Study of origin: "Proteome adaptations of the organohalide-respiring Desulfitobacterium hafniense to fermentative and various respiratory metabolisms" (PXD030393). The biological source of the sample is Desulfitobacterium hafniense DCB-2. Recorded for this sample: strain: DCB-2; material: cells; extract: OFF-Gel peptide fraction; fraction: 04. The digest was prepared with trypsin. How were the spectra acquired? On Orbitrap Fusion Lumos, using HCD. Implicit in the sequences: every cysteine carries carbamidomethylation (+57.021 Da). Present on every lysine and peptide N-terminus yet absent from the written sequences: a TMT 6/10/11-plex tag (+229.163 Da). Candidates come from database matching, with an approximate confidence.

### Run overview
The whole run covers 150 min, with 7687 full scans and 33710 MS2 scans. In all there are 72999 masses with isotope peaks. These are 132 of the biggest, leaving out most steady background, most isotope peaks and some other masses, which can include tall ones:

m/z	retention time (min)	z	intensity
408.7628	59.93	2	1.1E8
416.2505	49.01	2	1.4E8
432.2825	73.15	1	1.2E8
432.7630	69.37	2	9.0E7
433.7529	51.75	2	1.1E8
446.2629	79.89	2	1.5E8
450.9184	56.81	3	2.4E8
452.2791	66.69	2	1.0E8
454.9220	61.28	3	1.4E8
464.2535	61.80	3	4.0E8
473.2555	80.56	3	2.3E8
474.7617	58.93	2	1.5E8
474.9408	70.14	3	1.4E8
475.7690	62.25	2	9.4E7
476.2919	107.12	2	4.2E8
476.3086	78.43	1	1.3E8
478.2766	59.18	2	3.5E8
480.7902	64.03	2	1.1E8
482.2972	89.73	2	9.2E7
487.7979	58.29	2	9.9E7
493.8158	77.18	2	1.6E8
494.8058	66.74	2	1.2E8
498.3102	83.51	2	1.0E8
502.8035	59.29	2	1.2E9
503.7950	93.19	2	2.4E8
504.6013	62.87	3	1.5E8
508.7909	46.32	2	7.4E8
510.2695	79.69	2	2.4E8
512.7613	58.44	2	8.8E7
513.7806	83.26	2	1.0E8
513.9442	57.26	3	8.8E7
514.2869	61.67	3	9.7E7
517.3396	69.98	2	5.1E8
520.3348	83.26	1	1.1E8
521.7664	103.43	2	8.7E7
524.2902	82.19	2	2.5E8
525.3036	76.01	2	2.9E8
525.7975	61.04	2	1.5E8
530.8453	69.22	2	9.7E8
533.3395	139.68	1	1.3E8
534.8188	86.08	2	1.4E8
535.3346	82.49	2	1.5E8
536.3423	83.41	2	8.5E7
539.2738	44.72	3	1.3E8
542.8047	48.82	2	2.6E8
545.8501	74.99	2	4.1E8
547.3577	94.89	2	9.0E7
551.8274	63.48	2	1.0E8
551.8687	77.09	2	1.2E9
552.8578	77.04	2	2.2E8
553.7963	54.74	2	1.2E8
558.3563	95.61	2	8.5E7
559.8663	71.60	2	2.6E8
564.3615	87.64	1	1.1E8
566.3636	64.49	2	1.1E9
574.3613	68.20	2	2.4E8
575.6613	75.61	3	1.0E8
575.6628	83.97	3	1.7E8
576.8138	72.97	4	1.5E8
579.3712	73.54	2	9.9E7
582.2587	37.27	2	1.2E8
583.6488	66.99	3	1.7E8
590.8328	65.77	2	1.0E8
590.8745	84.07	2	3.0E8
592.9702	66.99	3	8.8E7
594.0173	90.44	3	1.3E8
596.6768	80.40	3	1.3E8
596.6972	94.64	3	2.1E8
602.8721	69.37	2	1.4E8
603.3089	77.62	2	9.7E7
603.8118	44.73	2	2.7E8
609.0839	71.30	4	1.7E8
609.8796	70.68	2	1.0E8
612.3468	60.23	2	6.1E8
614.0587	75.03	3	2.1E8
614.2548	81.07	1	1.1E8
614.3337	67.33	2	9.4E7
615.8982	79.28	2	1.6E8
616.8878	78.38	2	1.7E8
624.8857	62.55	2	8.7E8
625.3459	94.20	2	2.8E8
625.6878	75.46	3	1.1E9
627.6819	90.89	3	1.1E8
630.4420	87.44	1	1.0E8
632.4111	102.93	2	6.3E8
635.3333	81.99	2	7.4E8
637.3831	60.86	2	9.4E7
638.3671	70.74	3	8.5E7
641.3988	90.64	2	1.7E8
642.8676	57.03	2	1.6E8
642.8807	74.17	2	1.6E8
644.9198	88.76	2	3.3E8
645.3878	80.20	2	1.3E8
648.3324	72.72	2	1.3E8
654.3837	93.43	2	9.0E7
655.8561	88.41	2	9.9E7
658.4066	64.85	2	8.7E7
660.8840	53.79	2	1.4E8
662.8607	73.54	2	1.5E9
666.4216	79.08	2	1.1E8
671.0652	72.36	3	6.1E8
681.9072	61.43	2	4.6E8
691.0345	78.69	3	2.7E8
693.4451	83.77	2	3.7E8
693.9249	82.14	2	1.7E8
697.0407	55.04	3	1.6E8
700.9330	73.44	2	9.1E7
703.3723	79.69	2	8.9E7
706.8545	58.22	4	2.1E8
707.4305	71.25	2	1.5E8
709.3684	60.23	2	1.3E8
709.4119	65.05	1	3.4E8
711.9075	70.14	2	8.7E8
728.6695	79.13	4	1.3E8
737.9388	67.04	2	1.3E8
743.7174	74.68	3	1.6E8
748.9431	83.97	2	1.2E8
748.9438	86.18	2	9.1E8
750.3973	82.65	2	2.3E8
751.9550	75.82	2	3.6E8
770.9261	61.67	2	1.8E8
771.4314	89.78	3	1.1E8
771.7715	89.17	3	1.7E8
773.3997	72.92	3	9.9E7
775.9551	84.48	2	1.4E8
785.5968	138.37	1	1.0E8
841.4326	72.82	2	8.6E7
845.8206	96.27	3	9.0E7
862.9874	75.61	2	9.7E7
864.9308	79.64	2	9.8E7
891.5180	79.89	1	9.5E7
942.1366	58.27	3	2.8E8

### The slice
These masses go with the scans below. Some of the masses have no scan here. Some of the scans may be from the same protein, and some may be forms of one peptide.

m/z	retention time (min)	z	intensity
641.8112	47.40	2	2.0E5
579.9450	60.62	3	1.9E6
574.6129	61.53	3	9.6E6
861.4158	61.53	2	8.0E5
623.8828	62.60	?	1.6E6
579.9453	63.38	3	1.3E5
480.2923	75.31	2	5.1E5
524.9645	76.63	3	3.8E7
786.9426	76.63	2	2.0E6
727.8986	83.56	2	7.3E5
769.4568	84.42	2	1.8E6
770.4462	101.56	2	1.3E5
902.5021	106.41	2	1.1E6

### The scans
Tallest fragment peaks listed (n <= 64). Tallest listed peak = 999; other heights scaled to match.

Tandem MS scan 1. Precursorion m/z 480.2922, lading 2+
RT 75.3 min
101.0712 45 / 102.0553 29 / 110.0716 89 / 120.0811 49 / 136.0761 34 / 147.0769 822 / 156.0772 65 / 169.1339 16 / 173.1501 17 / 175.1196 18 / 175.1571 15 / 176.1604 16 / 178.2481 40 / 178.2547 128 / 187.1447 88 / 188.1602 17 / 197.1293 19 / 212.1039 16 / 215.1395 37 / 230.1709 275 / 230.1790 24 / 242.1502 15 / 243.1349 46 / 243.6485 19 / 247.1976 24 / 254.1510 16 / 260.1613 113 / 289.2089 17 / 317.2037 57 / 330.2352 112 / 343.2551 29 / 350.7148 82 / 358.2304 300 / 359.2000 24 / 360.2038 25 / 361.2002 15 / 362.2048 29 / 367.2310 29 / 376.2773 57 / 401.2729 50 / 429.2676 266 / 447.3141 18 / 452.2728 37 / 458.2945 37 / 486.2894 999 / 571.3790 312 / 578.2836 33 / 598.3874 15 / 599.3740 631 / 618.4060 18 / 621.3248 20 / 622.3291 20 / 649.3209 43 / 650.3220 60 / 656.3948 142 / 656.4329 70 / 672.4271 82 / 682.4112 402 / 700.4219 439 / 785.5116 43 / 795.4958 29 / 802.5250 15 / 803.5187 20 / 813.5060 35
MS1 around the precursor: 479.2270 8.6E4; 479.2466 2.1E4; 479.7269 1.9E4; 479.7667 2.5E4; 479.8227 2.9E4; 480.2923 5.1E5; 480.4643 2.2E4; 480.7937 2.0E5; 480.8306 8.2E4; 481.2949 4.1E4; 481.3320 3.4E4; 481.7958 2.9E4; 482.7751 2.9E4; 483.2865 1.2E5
Fragment assignments: y1 +Q (147.0769), y2 +L (260.1613), b1 +Q (358.2304), b2 +A (429.2676), b3 +G (486.2894), b4 +I (599.3740), b5 +T (700.4219), b6 +L (813.5060), y2-18 (242.1502), y2-17 (243.1349), b5-18 (682.4112), b6-18 (795.4958), a1 (330.2352), a2 (401.2729), a3 (458.2945), a4 (571.3790), a5 (672.4271), a6 (785.5116), int(IT-28) (187.1447), int(IT-18) (197.1293), int(IT) (215.1395), immonium Q (101.0712), tag ion (230.1709)
Proposed sequence: QAGITLQ (99%)
Source protein: YcfA family protein (Dhaf_1451, B8FNX9)

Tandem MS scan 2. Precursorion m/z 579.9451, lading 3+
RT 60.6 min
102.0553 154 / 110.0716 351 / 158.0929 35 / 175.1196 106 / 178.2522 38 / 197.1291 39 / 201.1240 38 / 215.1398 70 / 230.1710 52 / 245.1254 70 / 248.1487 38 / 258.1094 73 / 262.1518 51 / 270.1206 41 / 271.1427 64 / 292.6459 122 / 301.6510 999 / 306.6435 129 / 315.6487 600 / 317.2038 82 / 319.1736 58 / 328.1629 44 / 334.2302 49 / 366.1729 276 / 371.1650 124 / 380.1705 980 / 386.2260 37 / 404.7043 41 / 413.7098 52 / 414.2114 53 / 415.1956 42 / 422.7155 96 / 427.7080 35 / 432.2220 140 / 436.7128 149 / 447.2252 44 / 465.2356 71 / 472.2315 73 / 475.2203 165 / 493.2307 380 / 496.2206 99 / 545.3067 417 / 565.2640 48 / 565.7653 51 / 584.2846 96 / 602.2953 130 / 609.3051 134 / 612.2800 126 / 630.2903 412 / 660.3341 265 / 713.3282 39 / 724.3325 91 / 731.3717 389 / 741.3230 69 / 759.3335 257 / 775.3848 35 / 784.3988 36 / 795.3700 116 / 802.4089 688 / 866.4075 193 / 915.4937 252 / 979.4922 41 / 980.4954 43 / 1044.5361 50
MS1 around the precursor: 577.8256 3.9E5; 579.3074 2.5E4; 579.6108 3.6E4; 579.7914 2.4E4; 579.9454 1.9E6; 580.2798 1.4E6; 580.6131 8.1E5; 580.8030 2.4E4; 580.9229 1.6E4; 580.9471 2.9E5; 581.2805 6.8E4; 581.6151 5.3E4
Fragment assignments: -
Proposed sequence: not identified

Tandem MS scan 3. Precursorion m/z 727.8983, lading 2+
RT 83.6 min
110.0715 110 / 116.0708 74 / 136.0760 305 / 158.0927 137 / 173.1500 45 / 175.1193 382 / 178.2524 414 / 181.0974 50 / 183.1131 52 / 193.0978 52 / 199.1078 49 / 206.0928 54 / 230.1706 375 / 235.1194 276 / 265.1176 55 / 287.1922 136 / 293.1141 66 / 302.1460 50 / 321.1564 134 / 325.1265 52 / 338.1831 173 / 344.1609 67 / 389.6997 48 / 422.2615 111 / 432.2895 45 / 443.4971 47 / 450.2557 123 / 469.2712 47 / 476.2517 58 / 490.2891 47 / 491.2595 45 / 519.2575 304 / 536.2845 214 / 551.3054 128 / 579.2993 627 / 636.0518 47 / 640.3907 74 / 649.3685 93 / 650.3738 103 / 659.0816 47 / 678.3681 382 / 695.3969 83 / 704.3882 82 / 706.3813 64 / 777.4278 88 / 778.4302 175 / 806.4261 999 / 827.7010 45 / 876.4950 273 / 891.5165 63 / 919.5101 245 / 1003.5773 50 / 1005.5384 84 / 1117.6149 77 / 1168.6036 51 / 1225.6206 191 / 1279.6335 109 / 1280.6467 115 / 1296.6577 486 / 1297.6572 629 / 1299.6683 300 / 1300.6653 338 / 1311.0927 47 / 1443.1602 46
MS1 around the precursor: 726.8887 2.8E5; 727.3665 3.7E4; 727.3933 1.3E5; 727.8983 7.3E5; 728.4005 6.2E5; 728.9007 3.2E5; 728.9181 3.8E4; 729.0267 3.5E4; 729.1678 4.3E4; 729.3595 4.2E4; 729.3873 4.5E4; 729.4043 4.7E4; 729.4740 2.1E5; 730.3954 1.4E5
Fragment assignments: y1 +R (175.1193), y2 +Y (338.1831), y4 +PT (536.2845), y5 +I (649.3685), y6 +Q (777.4278), y7 +V (876.4950), y8 +E (1005.5384), y9 +Y (1168.6036), b1 +G (287.1922), b2 +Y (450.2557), b3 +E (579.2993), b4 +V (678.3681), b5 +Q (806.4261), b6 +I (919.5101), b8 +PT (1117.6149), y1-17 (158.0927), y2-17 (321.1564), y4-17 (519.2575), a2 (422.2615), a3 (551.3054), a4 (650.3738), a5 (778.4302), a6 (891.5165), int(PT-18) (181.0974), int(PT) (199.1078), int(TY) (265.1176), int(YE) (293.1141), immonium Y (136.0760), tag ion (230.1706)
Proposed sequence: GYEVQIPTYR (99%)
Source protein: Phenylalanine--tRNA ligase beta subunit (pheT, B8G0L9)

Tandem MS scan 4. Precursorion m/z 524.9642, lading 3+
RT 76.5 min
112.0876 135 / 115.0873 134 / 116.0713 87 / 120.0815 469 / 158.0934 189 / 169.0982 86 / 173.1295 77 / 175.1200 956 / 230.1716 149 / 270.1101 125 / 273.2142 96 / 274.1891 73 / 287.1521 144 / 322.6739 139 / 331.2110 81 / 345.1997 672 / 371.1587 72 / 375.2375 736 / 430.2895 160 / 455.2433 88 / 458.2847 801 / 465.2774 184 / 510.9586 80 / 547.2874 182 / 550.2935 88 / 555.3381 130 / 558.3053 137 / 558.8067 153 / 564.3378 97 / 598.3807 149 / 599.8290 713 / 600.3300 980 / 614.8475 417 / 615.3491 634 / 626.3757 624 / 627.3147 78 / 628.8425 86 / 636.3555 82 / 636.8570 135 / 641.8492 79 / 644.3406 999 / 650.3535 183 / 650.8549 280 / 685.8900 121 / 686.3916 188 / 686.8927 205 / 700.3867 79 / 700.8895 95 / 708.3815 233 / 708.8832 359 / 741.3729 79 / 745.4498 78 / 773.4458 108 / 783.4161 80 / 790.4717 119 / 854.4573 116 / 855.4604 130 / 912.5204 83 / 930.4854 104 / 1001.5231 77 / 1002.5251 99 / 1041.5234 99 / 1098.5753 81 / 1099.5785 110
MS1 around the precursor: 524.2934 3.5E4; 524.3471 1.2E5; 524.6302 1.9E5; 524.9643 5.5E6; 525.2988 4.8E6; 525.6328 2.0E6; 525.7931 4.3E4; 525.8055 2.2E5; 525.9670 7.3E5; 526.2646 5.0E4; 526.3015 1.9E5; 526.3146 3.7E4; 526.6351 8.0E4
Fragment assignments: y1 +R (175.1200), y2 +V (274.1891), y3 +T (375.2375), y5 +GD (547.2874), y6 +P (644.3406), y6^2 (322.6739), y10^2 (558.3053), y11^2 +L (614.8475), b1 +D (345.1997), b2 +L (458.2847), b3 +P (555.3381), b4 +A (626.3757), b5 +F (773.4458), b6^2 +R (465.2774), b9^2 +PGD (599.8290), b10^2 +T (650.3535), y1-17 (158.0934), y6-17 (627.3147), y7-17 (783.4161), y8-17 (930.4854), y9-17 (1001.5231), y10-17 (1098.5753), b6-17 (912.5204), a2 (430.2895), a4 (598.3807), a5 (745.4498), int(PA) (169.0982), int(PGD) (270.1101), int(PGDT) (371.1587), immonium R-17 (112.0876), immonium F (120.0815), tag ion (230.1716), y10^2 isotope (558.8067), b9^2 isotope (600.3300), b10^2 isotope (650.8549), y10-17 isotope (1099.5785)
Proposed sequence: DLPAFRPGDTVR (99%)
Source protein: Large ribosomal subunit protein bL19 (rplS, B8FRL1)

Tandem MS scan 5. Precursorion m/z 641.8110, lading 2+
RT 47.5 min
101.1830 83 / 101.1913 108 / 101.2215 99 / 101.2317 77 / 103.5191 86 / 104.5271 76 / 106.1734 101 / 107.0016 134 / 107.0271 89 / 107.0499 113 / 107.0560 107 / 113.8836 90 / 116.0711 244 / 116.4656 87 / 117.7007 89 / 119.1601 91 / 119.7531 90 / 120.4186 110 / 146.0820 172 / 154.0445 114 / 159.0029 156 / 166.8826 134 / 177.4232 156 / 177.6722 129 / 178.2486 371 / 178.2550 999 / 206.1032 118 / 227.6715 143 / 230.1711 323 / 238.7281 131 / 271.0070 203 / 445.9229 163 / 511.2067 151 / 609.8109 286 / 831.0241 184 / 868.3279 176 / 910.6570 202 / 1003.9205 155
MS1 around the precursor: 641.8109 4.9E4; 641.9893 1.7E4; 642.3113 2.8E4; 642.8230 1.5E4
Fragment assignments: -
Proposed sequence: no reliable match

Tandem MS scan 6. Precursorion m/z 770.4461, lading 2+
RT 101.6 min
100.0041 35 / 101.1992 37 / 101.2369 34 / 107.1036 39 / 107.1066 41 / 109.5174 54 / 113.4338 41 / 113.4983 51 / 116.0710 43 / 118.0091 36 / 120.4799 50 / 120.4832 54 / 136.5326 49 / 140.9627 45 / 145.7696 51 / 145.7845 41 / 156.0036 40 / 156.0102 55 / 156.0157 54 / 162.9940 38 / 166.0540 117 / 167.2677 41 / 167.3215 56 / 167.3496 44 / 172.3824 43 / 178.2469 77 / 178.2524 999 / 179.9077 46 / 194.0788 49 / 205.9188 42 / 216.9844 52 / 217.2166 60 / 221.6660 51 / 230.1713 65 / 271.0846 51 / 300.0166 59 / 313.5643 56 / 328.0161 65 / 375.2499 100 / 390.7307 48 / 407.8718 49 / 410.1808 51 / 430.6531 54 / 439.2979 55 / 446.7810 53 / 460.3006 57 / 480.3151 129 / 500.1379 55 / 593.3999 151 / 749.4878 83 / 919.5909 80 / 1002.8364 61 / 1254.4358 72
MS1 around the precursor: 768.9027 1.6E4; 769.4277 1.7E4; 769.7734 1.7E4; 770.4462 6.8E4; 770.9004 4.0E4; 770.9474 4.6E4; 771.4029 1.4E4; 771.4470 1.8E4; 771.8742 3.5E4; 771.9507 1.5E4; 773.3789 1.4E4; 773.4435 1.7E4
Fragment assignments: y1 +M(+15.99) (166.0540), b2 +HL (480.3151), b3 +L (593.3999), b5 +VG (749.4878), b7 +LG (919.5909), b7^2 (460.3006), tag ion (230.1713)
Proposed sequence: HLLVGLGLNEVM(+15.99) (65%)
Source protein: Phenylalanine--tRNA ligase beta subunit (pheT, B8G0L9), if the peptide is right

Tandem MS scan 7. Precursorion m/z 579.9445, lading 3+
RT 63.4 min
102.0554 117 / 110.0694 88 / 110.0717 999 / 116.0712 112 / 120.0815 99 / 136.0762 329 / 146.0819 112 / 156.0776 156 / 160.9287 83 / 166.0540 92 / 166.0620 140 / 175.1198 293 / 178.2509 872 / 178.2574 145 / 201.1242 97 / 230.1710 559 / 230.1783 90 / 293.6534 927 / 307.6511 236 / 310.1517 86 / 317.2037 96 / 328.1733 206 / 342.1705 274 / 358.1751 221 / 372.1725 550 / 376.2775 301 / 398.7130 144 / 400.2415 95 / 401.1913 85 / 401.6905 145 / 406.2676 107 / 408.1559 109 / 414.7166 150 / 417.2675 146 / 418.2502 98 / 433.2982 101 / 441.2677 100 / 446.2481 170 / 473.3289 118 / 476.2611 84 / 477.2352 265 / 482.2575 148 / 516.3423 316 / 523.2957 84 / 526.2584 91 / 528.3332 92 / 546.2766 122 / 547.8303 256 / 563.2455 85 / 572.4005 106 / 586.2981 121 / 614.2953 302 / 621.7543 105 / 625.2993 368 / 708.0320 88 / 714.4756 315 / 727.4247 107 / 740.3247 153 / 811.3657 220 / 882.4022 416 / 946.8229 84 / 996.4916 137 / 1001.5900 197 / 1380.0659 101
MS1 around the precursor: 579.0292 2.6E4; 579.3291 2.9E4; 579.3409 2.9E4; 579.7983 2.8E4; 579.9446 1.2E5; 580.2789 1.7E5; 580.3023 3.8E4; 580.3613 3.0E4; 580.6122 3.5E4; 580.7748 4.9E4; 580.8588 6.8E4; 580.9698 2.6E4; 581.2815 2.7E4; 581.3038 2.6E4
Fragment assignments: y1 +R (175.1198), y5 (625.2993), y6 +D (740.3247), y7 +A (811.3657), y8 +A (882.4022), b1 +S (317.2037), b2 +C (477.2352), b3 +H (614.2953), b3^2 (307.6511), b4^2 +E (372.1725), y3-17 (408.1559), a3 (586.2981), immonium E (102.0554), immonium H (110.0717), tag ion (230.1710)
Proposed sequence: SCHEIAADLSM(+31.99)SR (90%)
Source protein: Transcriptional regulatory protein (Dhaf_1239, B8G181)

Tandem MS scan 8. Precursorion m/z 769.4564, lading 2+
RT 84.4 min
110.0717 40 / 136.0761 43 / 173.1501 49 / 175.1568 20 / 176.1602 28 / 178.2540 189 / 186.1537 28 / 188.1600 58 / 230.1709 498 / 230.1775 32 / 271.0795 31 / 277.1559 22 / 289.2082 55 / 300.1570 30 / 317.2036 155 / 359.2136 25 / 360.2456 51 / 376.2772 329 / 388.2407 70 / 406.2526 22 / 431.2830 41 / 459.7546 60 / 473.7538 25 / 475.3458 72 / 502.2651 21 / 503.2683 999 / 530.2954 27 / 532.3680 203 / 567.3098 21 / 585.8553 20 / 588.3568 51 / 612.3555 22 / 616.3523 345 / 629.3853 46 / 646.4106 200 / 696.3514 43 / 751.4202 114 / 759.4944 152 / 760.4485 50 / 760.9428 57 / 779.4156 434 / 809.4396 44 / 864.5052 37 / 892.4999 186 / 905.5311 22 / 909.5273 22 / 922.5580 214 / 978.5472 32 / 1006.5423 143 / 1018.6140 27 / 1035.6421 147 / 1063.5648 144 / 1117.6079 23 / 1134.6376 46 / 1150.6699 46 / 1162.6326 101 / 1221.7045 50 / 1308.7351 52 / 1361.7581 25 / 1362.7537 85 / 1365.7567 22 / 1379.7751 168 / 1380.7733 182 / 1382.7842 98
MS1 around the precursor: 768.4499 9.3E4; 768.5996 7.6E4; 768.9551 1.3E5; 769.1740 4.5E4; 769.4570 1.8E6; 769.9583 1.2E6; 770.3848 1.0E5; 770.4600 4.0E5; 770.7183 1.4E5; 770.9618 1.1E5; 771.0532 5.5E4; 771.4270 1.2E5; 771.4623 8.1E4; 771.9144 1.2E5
Fragment assignments: y1 +K (376.2772), y2 +V (475.3458), y3 +G (532.3680), y4 +N (646.4106), y5 +L (759.4944), y6 +Y (922.5580), y7 +I (1035.6421), y8 +D (1150.6699), y9 +A (1221.7045), b1 +S (317.2036), b2 +A (388.2407), b3 +D (503.2683), b4 +I (616.3523), b5 +Y (779.4156), b6 +L (892.4999), b7 +N (1006.5423), b8 +G (1063.5648), b9 +V (1162.6326), y4-17 (629.3853), y6-17 (905.5311), y7-17 (1018.6140), a1 (289.2082), a2 (360.2456), a4 (588.3568), a5 (751.4202), a6 (864.5052), a7 (978.5472), a9 (1134.6376), p-18^2 (760.4485), p-17^2 (760.9428), int(IY) (277.1559), int(ADI) (300.1570), immonium Y (136.0761), tag ion (230.1709)
Proposed sequence: SADIYLNGVK (99%)
Source protein: Phenylalanine--tRNA ligase beta subunit (pheT, B8G0L9)

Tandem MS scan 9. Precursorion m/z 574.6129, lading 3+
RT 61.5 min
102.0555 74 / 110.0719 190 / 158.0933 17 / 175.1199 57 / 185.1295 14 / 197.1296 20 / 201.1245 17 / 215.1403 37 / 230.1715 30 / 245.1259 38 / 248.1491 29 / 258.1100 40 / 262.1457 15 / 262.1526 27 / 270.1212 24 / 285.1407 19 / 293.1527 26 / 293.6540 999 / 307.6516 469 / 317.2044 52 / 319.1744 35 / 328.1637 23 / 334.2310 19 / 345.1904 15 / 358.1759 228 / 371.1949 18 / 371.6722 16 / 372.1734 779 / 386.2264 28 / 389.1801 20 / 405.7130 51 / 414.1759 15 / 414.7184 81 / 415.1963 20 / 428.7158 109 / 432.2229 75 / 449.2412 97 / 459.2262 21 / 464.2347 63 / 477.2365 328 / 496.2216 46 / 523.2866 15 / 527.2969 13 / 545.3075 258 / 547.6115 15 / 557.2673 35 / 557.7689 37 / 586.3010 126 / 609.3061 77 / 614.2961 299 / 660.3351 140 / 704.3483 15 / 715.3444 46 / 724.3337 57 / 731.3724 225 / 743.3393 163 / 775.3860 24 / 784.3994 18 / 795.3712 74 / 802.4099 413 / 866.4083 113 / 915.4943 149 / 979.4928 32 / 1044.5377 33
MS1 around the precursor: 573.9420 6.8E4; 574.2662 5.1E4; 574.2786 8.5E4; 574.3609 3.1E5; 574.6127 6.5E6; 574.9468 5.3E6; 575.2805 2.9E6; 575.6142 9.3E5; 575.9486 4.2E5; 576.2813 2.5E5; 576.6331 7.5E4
Compared with scan 7, the neutral mass is about 15.99 Da lighter. Shared peaks include that scan's b1, b2, b3, b3^2, b4^2 and y1. Moved by the same mass: that scan's y5 to 609.3061, y6 to 724.3337, y7 to 795.3712, y8 to 866.4083.
Fragment assignments: y1 +R (175.1199), y2 +S (262.1526), y4 +SM(+15.99) (496.2216), y5 +L (609.3061), y6 +D (724.3337), y7 +A (795.3712), y8 +A (866.4083), y9 +I (979.4928), b1 +S (317.2044), b2 +C (477.2365), b3 +H (614.2961), b3^2 (307.6516), b4 +E (743.3393), b4^2 (372.1734), b5^2 +I (428.7158), b6^2 +A (464.2347), b8^2 +AD (557.2673), y1-17 (158.0933), y2-17 (245.1259), y3-64 (345.1904), y4-64 (432.2229), y5-64 (545.3075), y6-64 (660.3351), y7-64 (731.3724), y7-18^2 (389.1801), y8-64 (802.4099), y9-64 (915.4943), y10-64 (1044.5377), b2-18 (459.2262), a2 (449.2412), a3 (586.3010), a4 (715.3444), int(IA) (185.1295), int(LS) (201.1245), int(AAD) (258.1100), int(IAAD) (371.1949), immonium E (102.0555), immonium H (110.0719), tag ion (230.1715), b8^2 isotope (557.7689)
Proposed sequence: SCHEIAADLSM(+15.99)SR (99%)
Source protein: Transcriptional regulatory protein (Dhaf_1239, B8G181)

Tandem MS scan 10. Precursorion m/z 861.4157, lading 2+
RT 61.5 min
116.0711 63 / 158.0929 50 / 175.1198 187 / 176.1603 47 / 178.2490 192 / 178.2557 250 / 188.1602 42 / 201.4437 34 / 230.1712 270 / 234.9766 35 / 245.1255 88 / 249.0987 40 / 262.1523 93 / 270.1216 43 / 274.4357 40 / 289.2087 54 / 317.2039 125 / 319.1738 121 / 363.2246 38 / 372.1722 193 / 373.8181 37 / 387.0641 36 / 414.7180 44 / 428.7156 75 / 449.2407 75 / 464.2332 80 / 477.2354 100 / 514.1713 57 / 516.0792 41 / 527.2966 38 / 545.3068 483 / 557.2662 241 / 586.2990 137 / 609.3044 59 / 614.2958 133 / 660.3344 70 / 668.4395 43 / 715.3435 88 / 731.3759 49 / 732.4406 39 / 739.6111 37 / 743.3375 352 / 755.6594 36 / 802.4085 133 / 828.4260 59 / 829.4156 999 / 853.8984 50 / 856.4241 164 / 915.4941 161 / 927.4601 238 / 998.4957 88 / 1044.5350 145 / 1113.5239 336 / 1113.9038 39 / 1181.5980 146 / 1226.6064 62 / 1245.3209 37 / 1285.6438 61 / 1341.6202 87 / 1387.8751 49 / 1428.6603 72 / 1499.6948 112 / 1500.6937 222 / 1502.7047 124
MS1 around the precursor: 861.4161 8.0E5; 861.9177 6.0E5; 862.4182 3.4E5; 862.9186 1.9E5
The same neutral mass as scan 9, in a different charge state and at about the same time. Shared peaks include that scan's b2, b3, b4, b6^2, b8^2, y1, y2 and y5.
Fragment assignments: y1 +R (175.1198), y2 +S (262.1523), y5 +LSM(+15.99) (609.3044), b1 +S (317.2039), b2 +C (477.2354), b3 +H (614.2958), b4 +E (743.3375), b5 +I (856.4241), b6 +A (927.4601), b6^2 (464.2332), b7 +A (998.4957), b8 +D (1113.5239), b8^2 (557.2662), b9 +L (1226.6064), y1-17 (158.0929), y2-17 (245.1255), y5-64 (545.3068), y6-64 (660.3344), y7-64 (731.3759), y8-64 (802.4085), y9-64 (915.4941), y10-64 (1044.5350), y11-64 (1181.5980), y12-64 (1341.6202), a1 (289.2087), a2 (449.2407), a3 (586.2990), a4 (715.3435), a5 (828.4260), p-64^2 (829.4156), tag ion (230.1712)
Proposed sequence: SCHEIAADLSM(+15.99)SR (99%)
Source protein: Transcriptional regulatory protein (Dhaf_1239, B8G181)

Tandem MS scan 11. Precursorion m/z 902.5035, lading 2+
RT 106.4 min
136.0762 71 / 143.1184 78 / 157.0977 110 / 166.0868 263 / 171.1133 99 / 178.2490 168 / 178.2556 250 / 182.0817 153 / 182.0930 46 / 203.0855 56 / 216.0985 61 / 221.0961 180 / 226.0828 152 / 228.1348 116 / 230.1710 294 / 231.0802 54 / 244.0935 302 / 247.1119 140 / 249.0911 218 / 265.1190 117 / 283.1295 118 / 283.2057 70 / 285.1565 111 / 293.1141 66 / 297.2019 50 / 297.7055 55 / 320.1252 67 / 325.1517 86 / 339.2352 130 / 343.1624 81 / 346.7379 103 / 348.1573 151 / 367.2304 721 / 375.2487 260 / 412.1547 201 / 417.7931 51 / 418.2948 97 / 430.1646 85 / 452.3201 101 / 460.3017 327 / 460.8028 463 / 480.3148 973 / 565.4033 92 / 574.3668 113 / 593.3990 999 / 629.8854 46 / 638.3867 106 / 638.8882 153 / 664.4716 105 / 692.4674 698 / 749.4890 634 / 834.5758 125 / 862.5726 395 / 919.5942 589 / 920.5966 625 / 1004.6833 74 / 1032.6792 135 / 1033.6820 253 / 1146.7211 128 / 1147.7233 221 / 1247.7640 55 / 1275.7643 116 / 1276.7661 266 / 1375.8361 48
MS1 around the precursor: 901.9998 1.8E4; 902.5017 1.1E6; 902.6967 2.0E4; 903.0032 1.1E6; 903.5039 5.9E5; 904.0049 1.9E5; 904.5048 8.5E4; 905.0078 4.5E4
Fragment assignments: y1 +Y (182.0817), y2 +T (283.1295), y3 +M(+15.99) (430.1646), b1 +H (367.2304), b2 +L (480.3148), b3 +L (593.3990), b4 +V (692.4674), b5 +G (749.4890), b6 +L (862.5726), b7 +G (919.5942), b7^2 (460.3017), b8 +L (1032.6792), b9 +N (1146.7211), b10 +E (1275.7643), b10^2 (638.3867), y2-18 (265.1190), y3-18 (412.1547), a1 (339.2352), a2 (452.3201), a3 (565.4033), a4 (664.4716), a6 (834.5758), a8 (1004.6833), a10 (1247.7640), int(GL-28) (143.1184), int(VG) (157.0977), int(GL) (171.1133), int(NE-28) (216.0985), int(M(+15.99)T-28) (221.0961), int(NE-18) (226.0828), int(LN) (228.1348), int(M(+15.99)T-18) (231.0802), int(NE) (244.0935), int(VM(+15.99)) (247.1119), int(M(+15.99)T) (249.0911), int(GLN) (285.1565), int(NEV-18) (325.1517), int(NEV) (343.1624), int(VM(+15.99)T) (348.1573), immonium Y (136.0762), tag ion (230.1710), b10^2 isotope (638.8882), b7 isotope (920.5966)
Proposed sequence: HLLVGLGLNEVM(+15.99)TY (99%)
Source protein: Phenylalanine--tRNA ligase beta subunit (pheT, B8G0L9)

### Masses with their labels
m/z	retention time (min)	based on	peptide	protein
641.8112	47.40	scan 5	unknown	-
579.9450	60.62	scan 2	unknown	-
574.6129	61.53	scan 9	SCHEIAADLSM(+15.99)SR	Transcriptional regulatory protein (B8G181)
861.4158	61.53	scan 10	SCHEIAADLSM(+15.99)SR	Transcriptional regulatory protein (B8G181)
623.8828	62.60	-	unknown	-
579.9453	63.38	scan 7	SCHEIAADLSM(+31.99)SR	Transcriptional regulatory protein (B8G181)
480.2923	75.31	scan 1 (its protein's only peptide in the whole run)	QAGITLQ	YcfA family protein (B8FNX9) (rests on one peptide)
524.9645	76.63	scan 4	DLPAFRPGDTVR	rplS
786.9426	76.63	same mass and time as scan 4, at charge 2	DLPAFRPGDTVR	rplS
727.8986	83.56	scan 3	GYEVQIPTYR	pheT
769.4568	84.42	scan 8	SADIYLNGVK	pheT
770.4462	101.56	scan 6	HLLVGLGLNEVM(+15.99) (uncertain)	pheT, if the peptide is right
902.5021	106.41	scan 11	HLLVGLGLNEVM(+15.99)TY	pheT

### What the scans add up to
- Scans 3, 8 and 11: 3 peptides of Phenylalanine--tRNA ligase beta subunit (pheT, B8G0L9). These scans cover residues 449-458, 506-519 and 654-663 of its 801 residues. Scan 6 may belong here too.